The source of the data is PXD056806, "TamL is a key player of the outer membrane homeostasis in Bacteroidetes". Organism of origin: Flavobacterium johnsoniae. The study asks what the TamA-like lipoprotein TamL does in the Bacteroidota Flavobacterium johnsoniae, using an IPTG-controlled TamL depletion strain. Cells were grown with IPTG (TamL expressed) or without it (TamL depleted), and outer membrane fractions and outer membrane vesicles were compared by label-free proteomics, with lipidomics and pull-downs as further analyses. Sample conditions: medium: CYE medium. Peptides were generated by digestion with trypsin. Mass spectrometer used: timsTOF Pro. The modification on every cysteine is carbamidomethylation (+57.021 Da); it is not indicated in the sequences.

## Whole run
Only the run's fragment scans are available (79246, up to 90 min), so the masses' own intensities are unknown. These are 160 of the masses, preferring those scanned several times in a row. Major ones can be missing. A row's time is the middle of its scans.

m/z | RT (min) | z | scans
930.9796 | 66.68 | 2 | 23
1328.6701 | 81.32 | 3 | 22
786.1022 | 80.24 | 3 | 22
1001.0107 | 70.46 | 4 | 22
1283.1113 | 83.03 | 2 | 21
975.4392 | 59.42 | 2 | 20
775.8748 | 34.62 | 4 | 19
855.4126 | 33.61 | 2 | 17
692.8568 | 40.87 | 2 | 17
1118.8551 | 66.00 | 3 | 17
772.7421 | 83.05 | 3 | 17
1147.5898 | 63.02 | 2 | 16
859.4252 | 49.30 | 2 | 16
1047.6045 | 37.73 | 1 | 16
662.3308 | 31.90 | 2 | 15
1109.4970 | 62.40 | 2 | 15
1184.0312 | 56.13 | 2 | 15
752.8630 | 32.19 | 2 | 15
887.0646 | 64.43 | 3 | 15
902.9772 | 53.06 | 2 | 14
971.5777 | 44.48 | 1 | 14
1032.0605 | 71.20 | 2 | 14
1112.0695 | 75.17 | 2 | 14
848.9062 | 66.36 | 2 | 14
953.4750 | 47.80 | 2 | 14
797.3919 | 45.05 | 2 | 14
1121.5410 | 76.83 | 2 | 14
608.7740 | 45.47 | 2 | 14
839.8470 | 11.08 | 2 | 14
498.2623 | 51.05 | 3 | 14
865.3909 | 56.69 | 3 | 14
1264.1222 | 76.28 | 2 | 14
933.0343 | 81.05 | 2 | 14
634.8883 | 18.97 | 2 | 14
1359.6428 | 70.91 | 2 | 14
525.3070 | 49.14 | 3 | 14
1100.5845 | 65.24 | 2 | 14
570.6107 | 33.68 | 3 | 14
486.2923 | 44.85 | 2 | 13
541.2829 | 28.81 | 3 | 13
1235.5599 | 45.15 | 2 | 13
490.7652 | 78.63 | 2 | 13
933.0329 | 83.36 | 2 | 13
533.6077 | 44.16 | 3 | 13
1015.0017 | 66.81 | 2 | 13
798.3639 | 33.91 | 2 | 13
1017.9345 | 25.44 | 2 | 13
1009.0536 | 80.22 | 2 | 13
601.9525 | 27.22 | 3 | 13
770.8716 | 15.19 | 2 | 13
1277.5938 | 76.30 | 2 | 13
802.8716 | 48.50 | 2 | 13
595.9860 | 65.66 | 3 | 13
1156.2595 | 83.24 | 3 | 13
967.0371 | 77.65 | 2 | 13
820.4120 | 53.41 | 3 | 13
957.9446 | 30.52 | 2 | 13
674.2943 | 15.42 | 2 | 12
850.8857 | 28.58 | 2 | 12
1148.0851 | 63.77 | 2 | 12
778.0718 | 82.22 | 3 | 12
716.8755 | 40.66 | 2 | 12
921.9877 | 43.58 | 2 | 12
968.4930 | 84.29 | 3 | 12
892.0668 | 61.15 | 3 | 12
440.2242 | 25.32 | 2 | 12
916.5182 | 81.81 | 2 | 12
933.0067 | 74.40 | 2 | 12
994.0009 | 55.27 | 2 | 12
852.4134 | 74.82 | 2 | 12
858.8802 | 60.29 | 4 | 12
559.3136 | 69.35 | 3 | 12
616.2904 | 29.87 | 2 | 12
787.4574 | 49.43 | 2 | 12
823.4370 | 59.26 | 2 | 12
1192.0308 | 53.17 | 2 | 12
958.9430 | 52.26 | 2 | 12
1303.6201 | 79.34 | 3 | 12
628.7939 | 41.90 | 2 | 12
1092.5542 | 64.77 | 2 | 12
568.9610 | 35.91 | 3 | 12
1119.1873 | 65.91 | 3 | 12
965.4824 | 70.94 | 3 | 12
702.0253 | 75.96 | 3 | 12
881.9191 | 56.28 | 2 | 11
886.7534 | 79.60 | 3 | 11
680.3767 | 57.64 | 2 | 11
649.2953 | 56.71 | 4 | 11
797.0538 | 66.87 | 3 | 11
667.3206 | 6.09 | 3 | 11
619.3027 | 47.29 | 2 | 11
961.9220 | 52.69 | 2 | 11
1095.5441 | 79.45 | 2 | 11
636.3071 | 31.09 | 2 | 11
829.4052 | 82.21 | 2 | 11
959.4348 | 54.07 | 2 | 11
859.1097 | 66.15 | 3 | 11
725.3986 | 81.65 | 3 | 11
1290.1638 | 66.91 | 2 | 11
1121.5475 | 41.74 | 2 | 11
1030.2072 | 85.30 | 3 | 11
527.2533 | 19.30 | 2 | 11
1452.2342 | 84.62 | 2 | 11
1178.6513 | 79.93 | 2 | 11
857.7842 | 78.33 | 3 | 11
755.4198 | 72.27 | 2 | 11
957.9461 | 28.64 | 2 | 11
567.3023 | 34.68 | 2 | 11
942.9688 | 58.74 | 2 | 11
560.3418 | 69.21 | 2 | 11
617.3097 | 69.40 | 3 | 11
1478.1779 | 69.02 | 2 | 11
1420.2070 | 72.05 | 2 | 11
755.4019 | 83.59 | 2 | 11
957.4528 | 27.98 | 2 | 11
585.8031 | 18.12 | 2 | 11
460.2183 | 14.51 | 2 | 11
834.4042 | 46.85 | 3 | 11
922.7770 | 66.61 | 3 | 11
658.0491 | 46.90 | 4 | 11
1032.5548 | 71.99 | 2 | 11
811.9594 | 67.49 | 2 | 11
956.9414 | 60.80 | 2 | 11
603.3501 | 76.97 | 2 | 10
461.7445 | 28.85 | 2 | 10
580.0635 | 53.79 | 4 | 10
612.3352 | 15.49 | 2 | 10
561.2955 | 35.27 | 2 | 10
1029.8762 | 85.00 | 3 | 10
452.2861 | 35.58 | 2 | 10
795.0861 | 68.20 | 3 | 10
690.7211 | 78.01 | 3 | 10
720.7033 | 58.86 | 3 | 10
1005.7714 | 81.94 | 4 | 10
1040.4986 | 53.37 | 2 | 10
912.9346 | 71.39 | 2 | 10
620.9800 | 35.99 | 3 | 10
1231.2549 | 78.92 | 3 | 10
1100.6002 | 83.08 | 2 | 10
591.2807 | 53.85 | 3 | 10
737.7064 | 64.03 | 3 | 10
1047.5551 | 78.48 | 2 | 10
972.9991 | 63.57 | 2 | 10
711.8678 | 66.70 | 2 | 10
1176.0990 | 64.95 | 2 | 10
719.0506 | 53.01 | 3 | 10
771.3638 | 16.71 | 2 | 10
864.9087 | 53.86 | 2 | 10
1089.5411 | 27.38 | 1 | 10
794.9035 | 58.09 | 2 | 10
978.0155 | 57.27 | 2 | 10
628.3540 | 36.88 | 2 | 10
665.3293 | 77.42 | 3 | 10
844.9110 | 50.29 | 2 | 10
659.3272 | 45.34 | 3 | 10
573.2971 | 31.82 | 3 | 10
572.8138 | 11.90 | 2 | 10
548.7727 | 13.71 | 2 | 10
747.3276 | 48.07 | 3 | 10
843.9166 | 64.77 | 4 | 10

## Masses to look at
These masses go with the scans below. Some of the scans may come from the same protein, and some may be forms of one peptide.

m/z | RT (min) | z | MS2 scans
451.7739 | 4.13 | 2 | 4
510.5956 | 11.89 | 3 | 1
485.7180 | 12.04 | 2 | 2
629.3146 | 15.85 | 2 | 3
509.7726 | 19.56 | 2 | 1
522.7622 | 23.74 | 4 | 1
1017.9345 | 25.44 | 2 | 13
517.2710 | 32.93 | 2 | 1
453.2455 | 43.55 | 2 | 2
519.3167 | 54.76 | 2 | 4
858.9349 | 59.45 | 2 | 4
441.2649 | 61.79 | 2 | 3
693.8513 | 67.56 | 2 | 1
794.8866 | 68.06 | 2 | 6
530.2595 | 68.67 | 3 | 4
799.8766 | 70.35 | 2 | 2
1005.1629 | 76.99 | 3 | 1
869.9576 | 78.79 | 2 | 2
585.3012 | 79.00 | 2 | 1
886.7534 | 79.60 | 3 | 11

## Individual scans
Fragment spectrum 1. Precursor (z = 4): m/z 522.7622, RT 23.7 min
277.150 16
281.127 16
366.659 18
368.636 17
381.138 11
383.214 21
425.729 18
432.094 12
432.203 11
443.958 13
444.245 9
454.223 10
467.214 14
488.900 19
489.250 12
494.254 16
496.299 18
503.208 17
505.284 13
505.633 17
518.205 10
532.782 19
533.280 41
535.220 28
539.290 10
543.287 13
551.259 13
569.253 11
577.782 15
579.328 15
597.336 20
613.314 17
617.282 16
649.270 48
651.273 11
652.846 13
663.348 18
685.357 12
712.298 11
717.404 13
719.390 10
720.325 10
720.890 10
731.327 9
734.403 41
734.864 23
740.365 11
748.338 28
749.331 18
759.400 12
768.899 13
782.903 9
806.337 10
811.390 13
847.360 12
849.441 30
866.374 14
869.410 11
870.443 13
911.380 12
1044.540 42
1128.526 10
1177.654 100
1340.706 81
What each peak is:
mz,ion
383.214,y3
444.245,int. ISKD
496.299,y4
518.205,b5-NH3
532.782,y9^2
535.220,b5
579.328,y5-H2O
649.270,b6
734.403,y6
748.338,b7
768.899,y13-NH3^2
849.441,y7
870.443,y15^2
1177.654,y10
1340.706,y11
Best candidate: HNPGENVYISKDHTLHAR
Assignment confidence: 0.99
Source protein: Large ribosomal subunit protein bL27 (rpmA, A5FJP6)

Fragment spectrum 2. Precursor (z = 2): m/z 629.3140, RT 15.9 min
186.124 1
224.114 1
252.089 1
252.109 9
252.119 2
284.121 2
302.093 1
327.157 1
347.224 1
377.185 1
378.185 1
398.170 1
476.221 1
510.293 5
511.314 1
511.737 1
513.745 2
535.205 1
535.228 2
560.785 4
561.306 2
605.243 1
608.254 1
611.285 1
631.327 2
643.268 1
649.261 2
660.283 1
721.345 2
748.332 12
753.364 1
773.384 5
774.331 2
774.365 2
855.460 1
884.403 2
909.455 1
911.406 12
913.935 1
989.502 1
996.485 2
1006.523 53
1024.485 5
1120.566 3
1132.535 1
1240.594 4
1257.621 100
Against scan 1, this peptide measures about 830.41 Da lighter. The peaks in common include scan 1's b5, b6 and b7. Moved by the same mass: that scan's y11 to 510.293 (y4 here).
What each peak is:
mz,ion
224.114,a2
252.109,b2
284.121,int. PGE
347.224,y3
398.170,int. NPGE
510.293,y4
535.228,b5
560.785,y10^2
649.261,b6
748.332,b7
909.455,y8
911.406,b8
989.502,y9-NH3
996.485,a9
1006.523,y9
1024.485,b9
1120.566,y10
1257.621,prec
Best candidate: HNPGENVYISK
Assignment confidence: 0.99
Source protein: Large ribosomal subunit protein bL27 (rpmA, A5FJP6)

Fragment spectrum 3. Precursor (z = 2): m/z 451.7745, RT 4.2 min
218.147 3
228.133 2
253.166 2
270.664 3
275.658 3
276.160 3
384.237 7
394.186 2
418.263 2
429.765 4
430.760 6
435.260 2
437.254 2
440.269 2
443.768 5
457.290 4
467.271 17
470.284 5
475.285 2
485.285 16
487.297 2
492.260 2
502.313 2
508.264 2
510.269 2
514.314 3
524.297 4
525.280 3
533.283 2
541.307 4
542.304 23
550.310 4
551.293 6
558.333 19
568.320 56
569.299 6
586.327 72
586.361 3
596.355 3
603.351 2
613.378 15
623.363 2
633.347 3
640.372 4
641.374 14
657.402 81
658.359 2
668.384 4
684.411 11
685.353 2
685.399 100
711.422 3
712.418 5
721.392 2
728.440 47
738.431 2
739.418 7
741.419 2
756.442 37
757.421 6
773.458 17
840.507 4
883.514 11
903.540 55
What each peak is:
mz,ion
218.147,y2
228.133,int. IN
253.166,b2-NH3
384.237,b3
418.263,y4
457.290,a4
467.271,b4-H2O
485.285,b4
558.333,a5
568.320,b5-H2O
569.299,b5-NH3
586.327,b5
633.347,y6
657.402,a6
668.384,b6-NH3
685.399,b6
728.440,y7-H2O
738.431,b7-H2O
739.418,b7-NH3
756.442,b7
Best candidate: RINTTVAK
Assignment confidence: 0.99
Source protein: Large ribosomal subunit protein bL17 (rplQ, A5FN14)

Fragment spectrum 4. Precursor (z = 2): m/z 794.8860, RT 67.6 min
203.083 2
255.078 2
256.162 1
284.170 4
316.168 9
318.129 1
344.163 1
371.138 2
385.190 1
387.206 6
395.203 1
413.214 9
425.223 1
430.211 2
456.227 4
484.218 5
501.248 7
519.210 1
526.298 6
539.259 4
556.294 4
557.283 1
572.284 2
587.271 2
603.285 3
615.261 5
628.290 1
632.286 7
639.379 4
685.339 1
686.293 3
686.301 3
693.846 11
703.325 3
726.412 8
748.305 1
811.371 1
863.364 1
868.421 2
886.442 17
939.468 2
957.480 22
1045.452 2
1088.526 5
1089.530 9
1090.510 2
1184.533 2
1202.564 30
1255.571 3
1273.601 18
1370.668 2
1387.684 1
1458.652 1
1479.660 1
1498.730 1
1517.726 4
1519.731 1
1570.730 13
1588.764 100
What each peak is:
mz,ion
203.083,b2
284.170,y2
316.168,b3
387.206,b4
395.203,y3-H2O
413.214,y3
430.211,int. MLAN
484.218,b5-NH3
501.248,b5
526.298,y4
615.261,b6-NH3
632.286,b6
639.379,y5
685.339,y12-NH3^2
686.301,b7-NH3
693.846,y12^2
703.325,b7
726.412,y6
863.364,b8
886.442,y7
939.468,y8-H2O
957.480,y8
1045.452,b10-H2O
1088.526,y9
1202.564,y10
1273.601,y11
1517.726,y13
1588.764,prec
Best candidate: AMLANMACSLIEHK
Assignment confidence: 0.99
Source protein: Large ribosomal subunit protein bL17 (rplQ, A5FN14)

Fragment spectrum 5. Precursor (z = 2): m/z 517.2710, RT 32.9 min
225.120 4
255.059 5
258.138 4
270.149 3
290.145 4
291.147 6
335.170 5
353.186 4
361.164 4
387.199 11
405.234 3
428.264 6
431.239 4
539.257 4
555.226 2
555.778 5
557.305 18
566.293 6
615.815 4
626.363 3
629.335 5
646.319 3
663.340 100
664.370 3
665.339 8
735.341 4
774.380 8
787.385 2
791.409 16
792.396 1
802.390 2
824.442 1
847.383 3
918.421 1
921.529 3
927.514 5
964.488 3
What each peak is:
mz,ion
225.120,b2-H2O
290.145,y2
353.186,b3-H2O
387.199,y6-H2O^2
566.293,y4
646.319,y5-NH3
663.340,y5
774.380,y6-NH3
791.409,y6
Best candidate: EIQPYLDR
Assignment confidence: 0.99
Source protein: Beta-lactamase domain protein (Fjoh_4881, A5FA92)

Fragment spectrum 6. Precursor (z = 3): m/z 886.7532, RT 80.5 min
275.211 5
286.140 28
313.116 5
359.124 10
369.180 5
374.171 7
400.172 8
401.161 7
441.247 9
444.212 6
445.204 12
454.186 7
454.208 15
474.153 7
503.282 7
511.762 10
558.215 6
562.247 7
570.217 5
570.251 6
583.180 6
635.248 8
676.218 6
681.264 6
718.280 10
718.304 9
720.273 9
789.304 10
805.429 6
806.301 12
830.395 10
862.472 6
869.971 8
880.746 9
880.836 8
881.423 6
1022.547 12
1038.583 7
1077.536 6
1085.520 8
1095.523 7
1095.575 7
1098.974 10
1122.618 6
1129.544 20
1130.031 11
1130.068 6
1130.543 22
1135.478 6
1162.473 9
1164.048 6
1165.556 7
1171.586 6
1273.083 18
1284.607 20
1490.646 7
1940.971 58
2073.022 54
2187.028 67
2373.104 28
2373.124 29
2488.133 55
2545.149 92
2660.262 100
What each peak is:
mz,ion
275.211,y2
286.140,b3
374.171,int. MIE
401.161,b4
454.186,b5-H2O
511.762,y9^2
718.280,b7
789.304,b8
880.746,prec-H2O^3
1085.520,y19-NH3^2
1129.544,y20^2
1162.473,b11
1273.083,y23^2
1284.607,y11
1940.971,y17
2187.028,y19
2373.104,y21
2488.133,y22
2545.149,y23
Best candidate: LGDN[Deamidated]ADMAMIELVDFNELYNGGKK
Assignment confidence: 0.98
Source protein: Large ribosomal subunit protein bL17 (rplQ, A5FN14)

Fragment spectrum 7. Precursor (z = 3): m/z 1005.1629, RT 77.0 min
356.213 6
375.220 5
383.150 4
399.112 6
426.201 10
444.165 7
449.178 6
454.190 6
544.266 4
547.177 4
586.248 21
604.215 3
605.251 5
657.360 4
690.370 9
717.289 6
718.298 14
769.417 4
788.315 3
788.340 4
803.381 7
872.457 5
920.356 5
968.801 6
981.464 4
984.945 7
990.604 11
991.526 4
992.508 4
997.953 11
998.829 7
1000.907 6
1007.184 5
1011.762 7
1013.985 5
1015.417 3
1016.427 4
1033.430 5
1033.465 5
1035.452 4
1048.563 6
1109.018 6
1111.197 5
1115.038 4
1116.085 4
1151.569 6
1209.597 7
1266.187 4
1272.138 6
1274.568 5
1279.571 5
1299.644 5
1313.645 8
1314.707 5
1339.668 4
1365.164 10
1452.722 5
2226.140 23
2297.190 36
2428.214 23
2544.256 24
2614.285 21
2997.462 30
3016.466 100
What each peak is:
mz,ion
375.220,y3
383.150,b4-NH3
454.190,b5-NH3
586.248,b6
717.289,b7
788.315,b8
991.526,y17^2
1015.417,b10-NH3
1016.427,b10-NH3+i
1272.138,y22^2
1274.568,b12
2226.140,y19
2297.190,y20
2428.214,y21
2614.285,y23
Best candidate: LGDNADMAMIELVDFNELYNGGKKEVK
Assignment confidence: 0.90
Source protein: Large ribosomal subunit protein bL17 (rplQ, A5FN14)

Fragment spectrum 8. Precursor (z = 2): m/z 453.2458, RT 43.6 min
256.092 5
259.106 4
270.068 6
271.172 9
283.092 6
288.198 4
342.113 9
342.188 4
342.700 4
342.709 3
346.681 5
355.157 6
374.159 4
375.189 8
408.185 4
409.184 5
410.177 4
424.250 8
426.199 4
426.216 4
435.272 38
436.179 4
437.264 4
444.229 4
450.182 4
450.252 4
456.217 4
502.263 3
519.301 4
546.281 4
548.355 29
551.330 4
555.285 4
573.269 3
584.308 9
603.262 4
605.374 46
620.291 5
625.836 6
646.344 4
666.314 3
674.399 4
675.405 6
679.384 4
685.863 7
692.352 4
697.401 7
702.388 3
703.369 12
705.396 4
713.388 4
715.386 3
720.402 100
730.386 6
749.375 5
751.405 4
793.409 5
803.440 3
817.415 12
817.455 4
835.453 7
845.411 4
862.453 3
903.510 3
What each peak is: -
Best candidate: none found

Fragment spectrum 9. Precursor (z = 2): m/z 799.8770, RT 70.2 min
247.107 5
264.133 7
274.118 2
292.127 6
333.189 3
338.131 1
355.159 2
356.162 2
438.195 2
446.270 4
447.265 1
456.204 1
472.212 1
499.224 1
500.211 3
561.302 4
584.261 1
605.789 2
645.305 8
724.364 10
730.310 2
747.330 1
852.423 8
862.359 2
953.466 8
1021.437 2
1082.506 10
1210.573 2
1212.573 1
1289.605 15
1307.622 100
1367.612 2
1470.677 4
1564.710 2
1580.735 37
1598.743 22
What each peak is: -
Best candidate: no confident match

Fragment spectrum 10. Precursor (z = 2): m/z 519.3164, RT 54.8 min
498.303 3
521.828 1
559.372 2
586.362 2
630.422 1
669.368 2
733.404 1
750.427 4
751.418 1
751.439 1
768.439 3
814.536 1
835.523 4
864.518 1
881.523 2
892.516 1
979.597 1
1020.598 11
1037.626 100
What each peak is:
mz,ion
669.368,y5
733.404,b6-NH3
750.427,b6
751.418,y6-NH3
768.439,y6
881.523,y7
1037.626,prec
Best candidate: RIVFAYLR
Assignment confidence: 0.90
Source protein: Large ribosomal subunit protein bL17 (rplQ, A5FN14)

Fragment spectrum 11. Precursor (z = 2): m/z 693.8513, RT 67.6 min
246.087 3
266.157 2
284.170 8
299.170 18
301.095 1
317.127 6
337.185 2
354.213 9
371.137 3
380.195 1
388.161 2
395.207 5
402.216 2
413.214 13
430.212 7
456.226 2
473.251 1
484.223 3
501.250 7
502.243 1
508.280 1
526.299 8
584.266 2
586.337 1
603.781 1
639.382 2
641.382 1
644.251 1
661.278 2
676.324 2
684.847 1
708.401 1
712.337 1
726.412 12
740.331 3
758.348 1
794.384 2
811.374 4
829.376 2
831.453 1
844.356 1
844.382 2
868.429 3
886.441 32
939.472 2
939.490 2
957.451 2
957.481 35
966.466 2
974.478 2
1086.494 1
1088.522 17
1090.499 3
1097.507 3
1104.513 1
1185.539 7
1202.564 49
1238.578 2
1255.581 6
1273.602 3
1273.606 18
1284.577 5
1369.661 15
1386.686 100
Against scan 4, this peptide measures about 202.07 Da lighter. Shared peaks include that scan's y4, y5, y6, y7, y8, y9, y10 and y11. Shifted by that mass: that scan's b5 to 299.170 (b3 here), b6 to 430.212 (b4 here), b7 to 501.250 (b5 here).
What each peak is:
mz,ion
284.170,y2
299.170,b3
317.127,int. ANM
380.195,int. IEH
395.207,y3-H2O
402.216,a4
413.214,y3
430.212,b4
473.251,a5
484.223,b5-NH3
501.250,b5
526.299,y4
639.382,y5
644.251,b6-NH3
661.278,b6
684.847,prec-H2O^2
708.401,y6-H2O
726.412,y6
868.429,y7-H2O
886.441,y7
939.472,y8-H2O
957.451,b9-NH3
957.481,y8
974.478,b9
1086.494,b10-NH3
1088.522,y9
1185.539,y10-NH3
1202.564,y10
1255.581,y11-H2O
1273.602,y11
1386.686,prec
Best candidate: LANMACSLIEHK
Assignment confidence: 0.99
Source protein: Large ribosomal subunit protein bL17 (rplQ, A5FN14)

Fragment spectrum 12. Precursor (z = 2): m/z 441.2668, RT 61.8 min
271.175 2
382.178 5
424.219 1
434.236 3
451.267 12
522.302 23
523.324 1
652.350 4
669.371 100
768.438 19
What each peak is:
mz,ion
271.175,y2-NH3
382.178,int. FAY
434.236,y3-NH3
451.267,y3
522.302,y4
652.350,y5-NH3
669.371,y5
768.438,y6
Best candidate: IVFAYLR
Assignment confidence: 0.99
Source protein: Large ribosomal subunit protein bL17 (rplQ, A5FN14)

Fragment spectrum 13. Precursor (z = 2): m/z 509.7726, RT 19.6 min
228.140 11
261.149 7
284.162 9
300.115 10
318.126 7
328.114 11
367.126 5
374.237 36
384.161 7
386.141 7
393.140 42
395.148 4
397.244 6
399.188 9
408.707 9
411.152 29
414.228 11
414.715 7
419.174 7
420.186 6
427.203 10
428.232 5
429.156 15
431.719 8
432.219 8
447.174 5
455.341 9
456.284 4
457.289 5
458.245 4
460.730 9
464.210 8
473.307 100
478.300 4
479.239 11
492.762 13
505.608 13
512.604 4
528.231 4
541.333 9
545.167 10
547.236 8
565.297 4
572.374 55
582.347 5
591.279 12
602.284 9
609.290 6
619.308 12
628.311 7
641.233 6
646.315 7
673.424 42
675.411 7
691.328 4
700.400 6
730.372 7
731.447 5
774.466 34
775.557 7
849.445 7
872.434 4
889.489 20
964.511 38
What each peak is:
mz,ion
318.126,a3
328.114,b3-H2O
374.237,y3
456.284,y4-NH3
473.307,y4
528.231,b5-H2O
673.424,y6
872.434,b8
889.489,y8
Best candidate: EESLSVVQK
Assignment confidence: 0.90
Source protein: Short-chain dehydrogenase/reductase (BKM63_15760, A0A1J7C637)

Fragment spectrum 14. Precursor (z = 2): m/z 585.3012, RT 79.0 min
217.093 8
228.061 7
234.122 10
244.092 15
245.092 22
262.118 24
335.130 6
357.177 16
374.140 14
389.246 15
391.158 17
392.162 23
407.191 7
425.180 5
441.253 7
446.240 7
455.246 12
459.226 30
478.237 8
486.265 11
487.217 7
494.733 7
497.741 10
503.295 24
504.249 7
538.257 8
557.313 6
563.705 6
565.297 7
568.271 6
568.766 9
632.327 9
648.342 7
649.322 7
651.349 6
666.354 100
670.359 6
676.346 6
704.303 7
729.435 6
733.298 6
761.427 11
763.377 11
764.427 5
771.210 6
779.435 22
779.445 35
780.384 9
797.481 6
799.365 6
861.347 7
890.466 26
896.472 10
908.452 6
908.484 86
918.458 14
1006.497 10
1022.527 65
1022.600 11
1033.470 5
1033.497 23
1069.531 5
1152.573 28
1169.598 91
What each peak is:
mz,ion
234.122,a2
244.092,int. NE
245.092,b2-NH3
262.118,b2
357.177,int. NEL
374.140,b3-NH3
389.246,y4
391.158,b3
446.240,y8-NH3^2
486.265,y5-NH3
487.217,b4-NH3
503.295,y5
504.249,b4
649.322,y6-NH3
666.354,y6
779.445,y7
890.466,y8-H2O
908.484,y8
1022.527,y9
1169.598,prec
Best candidate: FNELYNGGKK
Assignment confidence: 0.99
Source protein: Large ribosomal subunit protein bL17 (rplQ, A5FN14)

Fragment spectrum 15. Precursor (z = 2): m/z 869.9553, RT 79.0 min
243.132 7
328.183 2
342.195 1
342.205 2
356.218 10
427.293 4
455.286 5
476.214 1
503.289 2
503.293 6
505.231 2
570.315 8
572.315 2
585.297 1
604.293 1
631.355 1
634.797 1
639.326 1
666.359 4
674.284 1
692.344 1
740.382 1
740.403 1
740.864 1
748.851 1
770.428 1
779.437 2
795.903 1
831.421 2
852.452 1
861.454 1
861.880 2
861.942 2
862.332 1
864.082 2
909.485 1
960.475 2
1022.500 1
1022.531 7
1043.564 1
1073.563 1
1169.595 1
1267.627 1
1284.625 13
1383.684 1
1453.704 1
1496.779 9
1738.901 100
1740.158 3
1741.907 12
Compared with scan 14, this peptide measures about 569.31 Da heavier. The peaks in common include scan 14's y5, y6, y7 and y9. Shifted by that mass: that scan's b2 to 831.421 (b7 here), b3 to 960.475 (b8 here), b4 to 1073.563 (b9 here).
What each peak is:
mz,ion
243.132,b2
342.205,int. ELV
356.218,b3
427.293,a4
455.286,b4
476.214,int. VDFN
503.293,y5
570.315,b5
585.297,y10^2
666.359,y6
692.344,y12^2
740.382,y13-NH3^2
779.437,y7
831.421,b7
861.454,prec-NH3^2
960.475,b8
1022.531,y9
1073.563,b9
1169.595,y10
1284.625,y11
1383.684,y12
1496.779,y13
1738.901,prec
Best candidate: IELVDFNELYNGGKK
Assignment confidence: 0.99
Source protein: Large ribosomal subunit protein bL17 (rplQ, A5FN14)

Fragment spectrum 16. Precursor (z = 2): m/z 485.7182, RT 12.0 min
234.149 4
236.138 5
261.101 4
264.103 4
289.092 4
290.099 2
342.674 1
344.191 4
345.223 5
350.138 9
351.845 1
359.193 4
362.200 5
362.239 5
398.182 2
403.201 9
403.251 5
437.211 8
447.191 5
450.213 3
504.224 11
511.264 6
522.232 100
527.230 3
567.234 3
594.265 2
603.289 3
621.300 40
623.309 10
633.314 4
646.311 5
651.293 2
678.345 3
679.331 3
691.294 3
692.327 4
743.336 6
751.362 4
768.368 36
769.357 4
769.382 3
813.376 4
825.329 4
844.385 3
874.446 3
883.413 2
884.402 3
What each peak is:
mz,ion
234.149,y2
344.191,y3-H2O
350.138,b3
362.200,y3
504.224,y4-H2O
522.232,y4
603.289,y5-H2O
621.300,y5
768.368,y6
883.413,y7
Best candidate: SDFVCQSK
Assignment confidence: 0.99
Source protein: Beta-lactamase domain protein (Fjoh_4881, A5FA92)

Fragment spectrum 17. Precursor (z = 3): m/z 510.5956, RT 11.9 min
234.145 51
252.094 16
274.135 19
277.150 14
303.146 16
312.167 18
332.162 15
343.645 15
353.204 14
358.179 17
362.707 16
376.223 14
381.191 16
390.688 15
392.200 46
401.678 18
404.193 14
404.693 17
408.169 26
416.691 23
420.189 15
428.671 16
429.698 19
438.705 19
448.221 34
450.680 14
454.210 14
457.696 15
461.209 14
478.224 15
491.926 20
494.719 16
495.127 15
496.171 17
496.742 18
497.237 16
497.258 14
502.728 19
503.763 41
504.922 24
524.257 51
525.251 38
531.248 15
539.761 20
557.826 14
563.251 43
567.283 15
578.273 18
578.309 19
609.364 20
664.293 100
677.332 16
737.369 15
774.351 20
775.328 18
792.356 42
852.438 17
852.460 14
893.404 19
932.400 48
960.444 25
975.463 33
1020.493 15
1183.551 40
Against scan 2, the neutral mass is about 272.15 Da heavier. Moved by the same mass: that scan's b2 to 524.257 (b5 here), b7 to 1020.493 (b10 here), b8 to 1183.551 (b11 here).
What each peak is:
mz,ion
234.145,y2
353.204,y6-H2O^2
376.223,int. VYI
392.200,b4-H2O
404.193,b8^2
461.209,b9^2
497.237,int. PGENV
503.763,y9^2
504.922,prec-NH3^3
524.257,b5
609.364,y5
852.438,y7
1020.493,b10
1183.551,b11
Best candidate: GSKHNPGENVYISK
Assignment confidence: 0.99
Source protein: Large ribosomal subunit protein bL27 (rpmA, A5FJP6)

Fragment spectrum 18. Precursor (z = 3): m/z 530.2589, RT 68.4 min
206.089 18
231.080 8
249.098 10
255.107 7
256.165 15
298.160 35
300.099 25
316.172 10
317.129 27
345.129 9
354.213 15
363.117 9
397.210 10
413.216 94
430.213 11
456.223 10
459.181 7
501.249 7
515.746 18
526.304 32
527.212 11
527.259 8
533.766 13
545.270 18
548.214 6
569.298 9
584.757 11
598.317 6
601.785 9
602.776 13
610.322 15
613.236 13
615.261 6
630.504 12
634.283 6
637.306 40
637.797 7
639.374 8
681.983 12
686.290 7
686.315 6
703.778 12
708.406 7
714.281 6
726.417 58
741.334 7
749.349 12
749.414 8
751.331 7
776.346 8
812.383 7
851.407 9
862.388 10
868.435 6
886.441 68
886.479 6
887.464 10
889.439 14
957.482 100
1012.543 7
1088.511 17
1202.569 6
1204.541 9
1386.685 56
The same neutral mass as scan 4, in a different charge state. The peaks in common include scan 4's y3, y4, y5, y6, y7, y8, y9 and y10.
What each peak is:
mz,ion
298.160,b3-H2O
316.172,b3
317.129,int. ANM
363.117,int. MAC
413.216,y3
430.213,int. MLAN
501.249,b5
526.304,y4
601.785,y10^2
615.261,b6-NH3
637.306,y11^2
639.374,y5
686.290,b7-NH3
708.406,y6-H2O
726.417,y6
868.435,y7-H2O
886.441,y7
957.482,y8
1088.511,y9
1202.569,y10
1386.685,y12
Best candidate: AMLANMACSLIEHK
Assignment confidence: 0.99
Source protein: Large ribosomal subunit protein bL17 (rplQ, A5FN14)

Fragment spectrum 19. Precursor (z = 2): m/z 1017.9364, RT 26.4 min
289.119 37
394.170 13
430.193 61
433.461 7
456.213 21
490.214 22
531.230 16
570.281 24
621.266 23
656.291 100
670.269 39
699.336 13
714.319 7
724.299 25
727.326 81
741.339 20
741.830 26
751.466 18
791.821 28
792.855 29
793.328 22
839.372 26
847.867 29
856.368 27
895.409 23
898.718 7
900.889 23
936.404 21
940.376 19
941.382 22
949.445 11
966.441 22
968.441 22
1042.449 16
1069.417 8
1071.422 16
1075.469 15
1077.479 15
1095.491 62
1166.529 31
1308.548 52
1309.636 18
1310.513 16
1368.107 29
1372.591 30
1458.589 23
What each peak is:
mz,ion
430.193,b5
656.291,b7
724.299,y7
727.326,b8
895.409,b10
940.376,y9
941.382,y9+i
966.441,b11
1069.417,y10
1077.479,b12-H2O
1095.491,b12
1308.548,y13
Best candidate: AEGTAPEAPAAESESTTEASE
Assignment confidence: 0.90
Source protein: Large ribosomal subunit protein bL17 (rplQ, A5FN14)

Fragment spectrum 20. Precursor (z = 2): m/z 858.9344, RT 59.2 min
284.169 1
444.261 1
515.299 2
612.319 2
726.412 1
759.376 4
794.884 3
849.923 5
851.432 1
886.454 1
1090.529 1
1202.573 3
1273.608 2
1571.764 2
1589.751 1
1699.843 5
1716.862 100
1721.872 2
Compared with scan 4, the neutral mass is about 128.10 Da heavier. Recurring here: that scan's y2, y6, y7, y10 and y11. Shifted by that mass: scan 4's b3 to 444.261 (b4 here), b4 to 515.299 (b5 here).
What each peak is:
mz,ion
284.169,y2
444.261,b4
515.299,b5
612.319,b6-NH3
726.412,y6
759.376,y13^2
794.884,y14^2
849.923,prec-H2O^2
886.454,y7
1202.573,y10
1273.608,y11
1571.764,y14-NH3
1716.862,prec
Best candidate: KAMLANMACSLIEHK
Assignment confidence: 0.99
Source protein: Large ribosomal subunit protein bL17 (rplQ, A5FN14)

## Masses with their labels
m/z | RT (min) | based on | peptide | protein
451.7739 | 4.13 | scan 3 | RINTTVAK | rplQ
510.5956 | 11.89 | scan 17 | GSKHNPGENVYISK | rpmA
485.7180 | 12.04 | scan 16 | SDFVCQSK | Beta-lactamase domain protein (A5FA92)
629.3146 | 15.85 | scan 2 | HNPGENVYISK | rpmA
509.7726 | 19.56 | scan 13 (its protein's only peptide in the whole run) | EESLSVVQK | Short-chain dehydrogenase/reductase (A0A1J7C637) (rests on one peptide)
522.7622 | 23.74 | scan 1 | HNPGENVYISKDHTLHAR | rpmA
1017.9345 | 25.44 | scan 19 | AEGTAPEAPAAESESTTEASE | rplQ
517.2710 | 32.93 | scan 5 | EIQPYLDR | Beta-lactamase domain protein (A5FA92)
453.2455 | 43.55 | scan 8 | not assigned | -
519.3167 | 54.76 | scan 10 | RIVFAYLR | rplQ
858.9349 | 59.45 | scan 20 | KAMLANMACSLIEHK | rplQ
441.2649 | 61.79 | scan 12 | IVFAYLR | rplQ
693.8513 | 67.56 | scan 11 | LANMACSLIEHK | rplQ
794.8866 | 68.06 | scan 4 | AMLANMACSLIEHK | rplQ
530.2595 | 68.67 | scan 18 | AMLANMACSLIEHK | rplQ
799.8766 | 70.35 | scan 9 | not assigned | -
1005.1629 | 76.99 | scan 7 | LGDNADMAMIELVDFNELYNGGKKEVK | rplQ
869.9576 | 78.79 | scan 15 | IELVDFNELYNGGKK | rplQ
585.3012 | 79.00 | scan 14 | FNELYNGGKK | rplQ
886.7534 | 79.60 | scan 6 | LGDN[Deamidated]ADMAMIELVDFNELYNGGKK | rplQ

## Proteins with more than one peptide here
- Scans 1, 2 and 17: 3 peptides of Large ribosomal subunit protein bL27 (rpmA, A5FJP6). These scans cover residues 42-62 of its 86 residues.
- Scans 3, 4, 6, 7, 10, 11, 12, 14, 15, 18, 19 and 20: 11 peptides of Large ribosomal subunit protein bL17 (rplQ, A5FN14). These scans cover residues 18-40, 64-71, 104-130 and 143-163 of its 163 residues.
- Scans 5 and 16: 2 peptides of Beta-lactamase domain protein (Fjoh_4881, A5FA92). These scans cover residues 32-39 and 461-468 of its 471 residues.